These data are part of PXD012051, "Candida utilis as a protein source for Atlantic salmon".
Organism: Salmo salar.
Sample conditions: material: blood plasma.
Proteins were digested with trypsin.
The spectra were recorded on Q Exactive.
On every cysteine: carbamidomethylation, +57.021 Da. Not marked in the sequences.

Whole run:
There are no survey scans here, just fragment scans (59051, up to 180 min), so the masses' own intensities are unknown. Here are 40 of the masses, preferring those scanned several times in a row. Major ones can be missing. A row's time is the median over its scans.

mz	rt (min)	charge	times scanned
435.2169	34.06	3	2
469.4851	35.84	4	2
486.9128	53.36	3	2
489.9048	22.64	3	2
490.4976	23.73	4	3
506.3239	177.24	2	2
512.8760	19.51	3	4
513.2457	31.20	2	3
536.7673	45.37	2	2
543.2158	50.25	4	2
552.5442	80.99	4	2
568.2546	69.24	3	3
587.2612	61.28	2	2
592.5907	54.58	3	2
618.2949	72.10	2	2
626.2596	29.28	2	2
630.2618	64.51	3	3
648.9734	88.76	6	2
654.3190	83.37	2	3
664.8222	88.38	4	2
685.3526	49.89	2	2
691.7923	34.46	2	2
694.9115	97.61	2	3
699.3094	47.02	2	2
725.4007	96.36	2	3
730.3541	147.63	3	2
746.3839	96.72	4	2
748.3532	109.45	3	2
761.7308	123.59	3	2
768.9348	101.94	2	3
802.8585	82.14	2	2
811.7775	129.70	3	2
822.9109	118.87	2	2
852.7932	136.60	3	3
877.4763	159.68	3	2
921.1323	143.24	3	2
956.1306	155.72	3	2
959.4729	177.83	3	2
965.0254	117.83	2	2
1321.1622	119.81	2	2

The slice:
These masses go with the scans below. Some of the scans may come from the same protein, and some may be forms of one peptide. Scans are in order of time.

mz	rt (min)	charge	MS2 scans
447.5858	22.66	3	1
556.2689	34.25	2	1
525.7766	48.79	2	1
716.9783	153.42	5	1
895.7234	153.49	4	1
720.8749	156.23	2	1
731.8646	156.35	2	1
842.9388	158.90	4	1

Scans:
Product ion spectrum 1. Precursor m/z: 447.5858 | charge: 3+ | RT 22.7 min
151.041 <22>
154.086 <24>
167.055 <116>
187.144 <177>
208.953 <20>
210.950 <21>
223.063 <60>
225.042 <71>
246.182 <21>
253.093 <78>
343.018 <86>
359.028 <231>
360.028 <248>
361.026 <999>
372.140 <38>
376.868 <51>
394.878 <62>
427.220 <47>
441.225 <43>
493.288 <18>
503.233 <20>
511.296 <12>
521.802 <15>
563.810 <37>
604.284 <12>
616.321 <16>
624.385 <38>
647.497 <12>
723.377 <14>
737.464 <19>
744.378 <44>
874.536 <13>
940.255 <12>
Peptide matches:
  TLHDHLLQHVK, 90%
What each peak is: {"y2+": 246.182, "y4+": 511.296, "y5+": 624.385, "y6+": 737.464, "y7+": 874.536, "y9++": 563.810, "b5+": 604.284, "y4-H2O+": 493.288, "a2+": 187.144}

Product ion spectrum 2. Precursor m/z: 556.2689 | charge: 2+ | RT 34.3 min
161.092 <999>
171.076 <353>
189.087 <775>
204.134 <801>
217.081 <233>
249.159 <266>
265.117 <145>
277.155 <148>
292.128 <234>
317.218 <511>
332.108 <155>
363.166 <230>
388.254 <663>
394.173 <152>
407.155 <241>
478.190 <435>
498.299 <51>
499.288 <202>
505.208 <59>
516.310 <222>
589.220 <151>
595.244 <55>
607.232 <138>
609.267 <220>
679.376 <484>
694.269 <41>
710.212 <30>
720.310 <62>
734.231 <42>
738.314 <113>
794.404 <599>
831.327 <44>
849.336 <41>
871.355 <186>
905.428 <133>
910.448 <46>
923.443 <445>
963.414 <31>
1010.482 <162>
Peptide matches:
  TSEDYQALGK, 99%
What each peak is: {"y2+": 204.134, "y3+": 317.218, "y4+": 388.254, "y5+": 516.310, "y6+": 679.376, "y7+": 794.404, "y8+": 923.443, "y9+": 1010.482, "b2+": 189.087, "y5-NH3+": 499.288, "y8-H2O+": 905.428, "b2-H2O+": 171.076, "a2+": 161.092, "internal SE": 217.081, "internal YQ": 292.128, "internal SED": 332.108, "internal YQA": 363.166, "internal DYQ": 407.155, "internal DYQA": 478.190}

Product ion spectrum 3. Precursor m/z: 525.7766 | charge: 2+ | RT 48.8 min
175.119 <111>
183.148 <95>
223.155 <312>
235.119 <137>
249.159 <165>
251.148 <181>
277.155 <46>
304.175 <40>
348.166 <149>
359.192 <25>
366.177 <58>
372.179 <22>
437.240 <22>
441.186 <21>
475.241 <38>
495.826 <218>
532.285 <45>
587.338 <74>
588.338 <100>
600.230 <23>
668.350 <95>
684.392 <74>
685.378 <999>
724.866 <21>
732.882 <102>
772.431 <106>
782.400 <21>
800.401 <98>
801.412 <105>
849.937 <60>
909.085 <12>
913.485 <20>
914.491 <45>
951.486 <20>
Peptide matches:
  HLDPIWNR, 99%
What each peak is: {"y1+": 175.119, "y3+": 475.241, "y5+": 685.378, "y6+": 800.401, "y7+": 913.485, "b2+": 251.148, "b3+": 366.177, "y5-NH3+": 668.350, "y6-H2O+": 782.400, "b3-H2O+": 348.166, "a2+": 223.155}

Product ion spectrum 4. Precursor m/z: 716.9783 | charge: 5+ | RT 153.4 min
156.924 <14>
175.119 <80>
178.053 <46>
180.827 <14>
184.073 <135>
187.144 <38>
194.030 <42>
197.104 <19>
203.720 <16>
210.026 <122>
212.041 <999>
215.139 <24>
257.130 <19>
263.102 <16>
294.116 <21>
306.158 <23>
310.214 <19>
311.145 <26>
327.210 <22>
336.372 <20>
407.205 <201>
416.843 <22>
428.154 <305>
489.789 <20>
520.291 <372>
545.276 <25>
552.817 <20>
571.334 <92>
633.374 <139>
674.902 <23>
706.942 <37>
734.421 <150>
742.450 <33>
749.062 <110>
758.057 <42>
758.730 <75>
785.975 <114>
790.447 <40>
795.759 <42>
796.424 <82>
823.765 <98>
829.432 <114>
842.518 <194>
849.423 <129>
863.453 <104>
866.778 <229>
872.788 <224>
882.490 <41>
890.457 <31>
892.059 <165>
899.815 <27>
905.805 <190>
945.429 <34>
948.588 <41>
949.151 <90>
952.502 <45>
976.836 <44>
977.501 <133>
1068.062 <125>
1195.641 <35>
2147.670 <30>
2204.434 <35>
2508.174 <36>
Peptide matches:
  GRIPFYDQYGVIRDVIQNHLTEVMTLLTMR with an M+2 precursor, 95%
What each peak is: {"y1+": 175.119, "y2+": 306.158, "y3+": 407.205, "y4+": 520.291, "y5+": 633.374, "y6+": 734.421, "b3+": 327.210, "b5+": 571.334, "b7+": 849.423, "b15++": 890.457, "b18++": 1068.062, "b19+++": 758.057, "b20+++": 795.759, "b21+++": 829.432, "b24+++": 949.151, "b2-NH3+": 197.104}

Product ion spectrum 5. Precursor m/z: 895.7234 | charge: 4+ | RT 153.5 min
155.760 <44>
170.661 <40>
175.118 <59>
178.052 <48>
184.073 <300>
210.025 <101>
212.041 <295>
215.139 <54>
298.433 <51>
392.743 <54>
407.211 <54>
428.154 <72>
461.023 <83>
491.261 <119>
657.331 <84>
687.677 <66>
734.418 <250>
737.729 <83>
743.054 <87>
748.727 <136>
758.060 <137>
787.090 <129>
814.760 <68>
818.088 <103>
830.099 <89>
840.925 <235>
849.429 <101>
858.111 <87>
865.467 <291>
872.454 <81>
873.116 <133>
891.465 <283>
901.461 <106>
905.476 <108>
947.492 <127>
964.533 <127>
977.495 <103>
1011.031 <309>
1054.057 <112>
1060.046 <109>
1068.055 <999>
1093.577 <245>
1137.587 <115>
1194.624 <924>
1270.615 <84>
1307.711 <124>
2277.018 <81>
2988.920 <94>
Peptide matches:
  GRIPFYDQYGVIRDVIQNHLTEVMTLLTMR with an M+1 precursor, 90%
What each peak is: {"y1+": 175.118, "y3+": 407.211, "y6+": 734.418, "y7+": 865.467, "y8+": 964.533, "y9+": 1093.577, "y10+": 1194.624, "y11+": 1307.711, "b7+": 849.429, "b8+": 977.495, "b14++": 840.925, "b17++": 1011.031, "b18++": 1068.055, "b19+++": 758.060, "b22+++": 872.454, "b23+++": 905.476, "y15-H2O++": 891.465, "internal LT": 215.139}

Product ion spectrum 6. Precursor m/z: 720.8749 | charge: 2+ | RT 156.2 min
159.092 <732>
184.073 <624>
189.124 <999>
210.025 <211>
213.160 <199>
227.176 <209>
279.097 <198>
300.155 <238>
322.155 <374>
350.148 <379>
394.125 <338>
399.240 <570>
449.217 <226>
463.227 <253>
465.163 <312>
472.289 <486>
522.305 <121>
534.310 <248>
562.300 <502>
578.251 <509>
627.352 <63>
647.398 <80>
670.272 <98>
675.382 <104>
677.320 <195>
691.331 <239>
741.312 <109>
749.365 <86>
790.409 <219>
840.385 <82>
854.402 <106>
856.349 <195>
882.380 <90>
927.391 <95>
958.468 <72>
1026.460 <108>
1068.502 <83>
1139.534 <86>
Peptide matches:
  LVWYIDYDALLG, 99%
What each peak is: {"y2+": 189.124, "b2+": 213.160, "b3+": 399.240, "b4+": 562.300, "b5+": 675.382, "b6+": 790.409, "b8+": 1068.502, "b9+": 1139.534, "a4+": 534.310, "internal DAL": 300.155, "internal DYD": 394.125, "internal VWY": 449.217, "internal DYDA": 465.163, "immonium W": 159.092}

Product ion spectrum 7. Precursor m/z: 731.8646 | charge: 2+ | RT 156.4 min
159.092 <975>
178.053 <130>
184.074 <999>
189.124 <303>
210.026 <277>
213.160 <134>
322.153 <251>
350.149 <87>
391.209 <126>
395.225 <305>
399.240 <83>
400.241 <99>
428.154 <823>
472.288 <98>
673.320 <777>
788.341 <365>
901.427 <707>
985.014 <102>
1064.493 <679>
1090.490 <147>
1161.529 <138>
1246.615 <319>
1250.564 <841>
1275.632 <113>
Compared with scan 6, this peptide measures about 21.98 Da heavier. The peaks in common include scan 6's b2+, b3+ and y2+. Moved by the same mass: that scan's b8+ to 1090.490, b9+ to 1161.529.
Peptide matches:
  LVWYIDYDALLG with a sodium ion in place of a proton (+21.982 Da) (unlocalised), 90%
What each peak is: {"y2+": 189.124, "y6+": 673.320, "y7+": 788.341, "y8+": 901.427, "y9+": 1064.493, "y10+": 1250.564, "b2+": 213.160, "b3+": 399.240, "b8+": 1090.490, "b9+": 1161.529, "internal WY-CO": 322.153, "internal WY": 350.149, "immonium W": 159.092}

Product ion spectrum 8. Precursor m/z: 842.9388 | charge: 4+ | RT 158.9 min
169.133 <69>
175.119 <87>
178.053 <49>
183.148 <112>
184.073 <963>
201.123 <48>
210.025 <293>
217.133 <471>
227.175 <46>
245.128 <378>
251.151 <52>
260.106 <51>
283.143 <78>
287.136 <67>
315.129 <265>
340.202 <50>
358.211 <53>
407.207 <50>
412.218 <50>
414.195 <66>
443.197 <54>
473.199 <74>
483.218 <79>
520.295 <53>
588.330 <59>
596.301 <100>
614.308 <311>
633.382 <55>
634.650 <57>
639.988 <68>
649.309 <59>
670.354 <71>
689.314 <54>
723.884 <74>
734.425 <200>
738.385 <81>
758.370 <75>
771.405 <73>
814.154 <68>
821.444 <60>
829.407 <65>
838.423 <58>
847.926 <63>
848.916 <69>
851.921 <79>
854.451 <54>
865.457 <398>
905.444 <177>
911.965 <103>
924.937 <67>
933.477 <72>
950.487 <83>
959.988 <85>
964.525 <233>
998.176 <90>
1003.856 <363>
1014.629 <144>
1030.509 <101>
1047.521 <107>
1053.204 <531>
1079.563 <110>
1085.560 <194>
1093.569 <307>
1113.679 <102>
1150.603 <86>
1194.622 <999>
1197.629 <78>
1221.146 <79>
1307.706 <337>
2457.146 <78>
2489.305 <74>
Peptide matches:
  IPFYDQ(deam)YGVIRDVIQNHLTEVMTLLTMR with an M+2 precursor, 35%
  IPFYDQYGVIRDVIQN(deam)HLTEVMTLLTMR with an M+2 precursor, 30%
  IPFYDQYGVIRDVIQNHLTEVMTLLTMR with an M+3 precursor, 10%
  IPFYDQYGVIRDVIQ(deam)NHLTEVMTLLTMR with an M+2 precursor, 10%
The extra dalton could be deamidation or an isotope peak.
What each peak is (top candidate): {"y1+": 175.119, "y3+": 407.207, "y4+": 520.295, "y5+": 633.382, "y6+": 734.425, "y7+": 865.457, "y8+": 964.525, "y9+": 1093.569, "y10+": 1194.622, "y11+": 1307.706, "y18++": 1085.560, "y25+++": 1003.856, "b3+": 358.211, "b17++": 1030.509, "y13-NH3++": 771.405, "b3-H2O+": 340.202, "a2+": 183.148}

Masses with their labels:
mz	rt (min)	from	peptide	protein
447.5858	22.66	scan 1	TLHDHLLQHVK	GDH/6PGL endoplasmic bifunctional protein (A0A1S3P282)
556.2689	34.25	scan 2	TSEDYQALGK	GDH/6PGL endoplasmic bifunctional protein (A0A1S3P282)
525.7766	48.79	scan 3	HLDPIWNR	GDH/6PGL endoplasmic bifunctional protein (A0A1S3P282)
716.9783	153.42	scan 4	GRIPFYDQYGVIRDVIQNHLTEVMTLLTMR with an M+2 precursor	GDH/6PGL endoplasmic bifunctional protein (A0A1S3P282)
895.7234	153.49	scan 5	GRIPFYDQYGVIRDVIQNHLTEVMTLLTMR with an M+1 precursor	GDH/6PGL endoplasmic bifunctional protein (A0A1S3P282)
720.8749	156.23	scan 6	LVWYIDYDALLG	GDH/6PGL endoplasmic bifunctional protein (A0A1S3P282)
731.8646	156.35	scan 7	LVWYIDYDALLG with a sodium ion in place of a proton (+21.982 Da) (unlocalised)	GDH/6PGL endoplasmic bifunctional protein (A0A1S3P282)
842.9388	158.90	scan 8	IPFYDQ(deam)YGVIRDVIQNHLTEVMTLLTMR with an M+2 precursor (uncertain)	GDH/6PGL endoplasmic bifunctional protein (A0A1S3P282)

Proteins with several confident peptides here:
- Scans 1, 2, 3, 4, 5, 6, 7 and 8: 6 peptides of GDH/6PGL endoplasmic bifunctional protein (LOC106582765, A0A1S3P282). These scans cover residues 121-130, 232-239, 257-286, 639-649 and 784-795 of its 795 residues.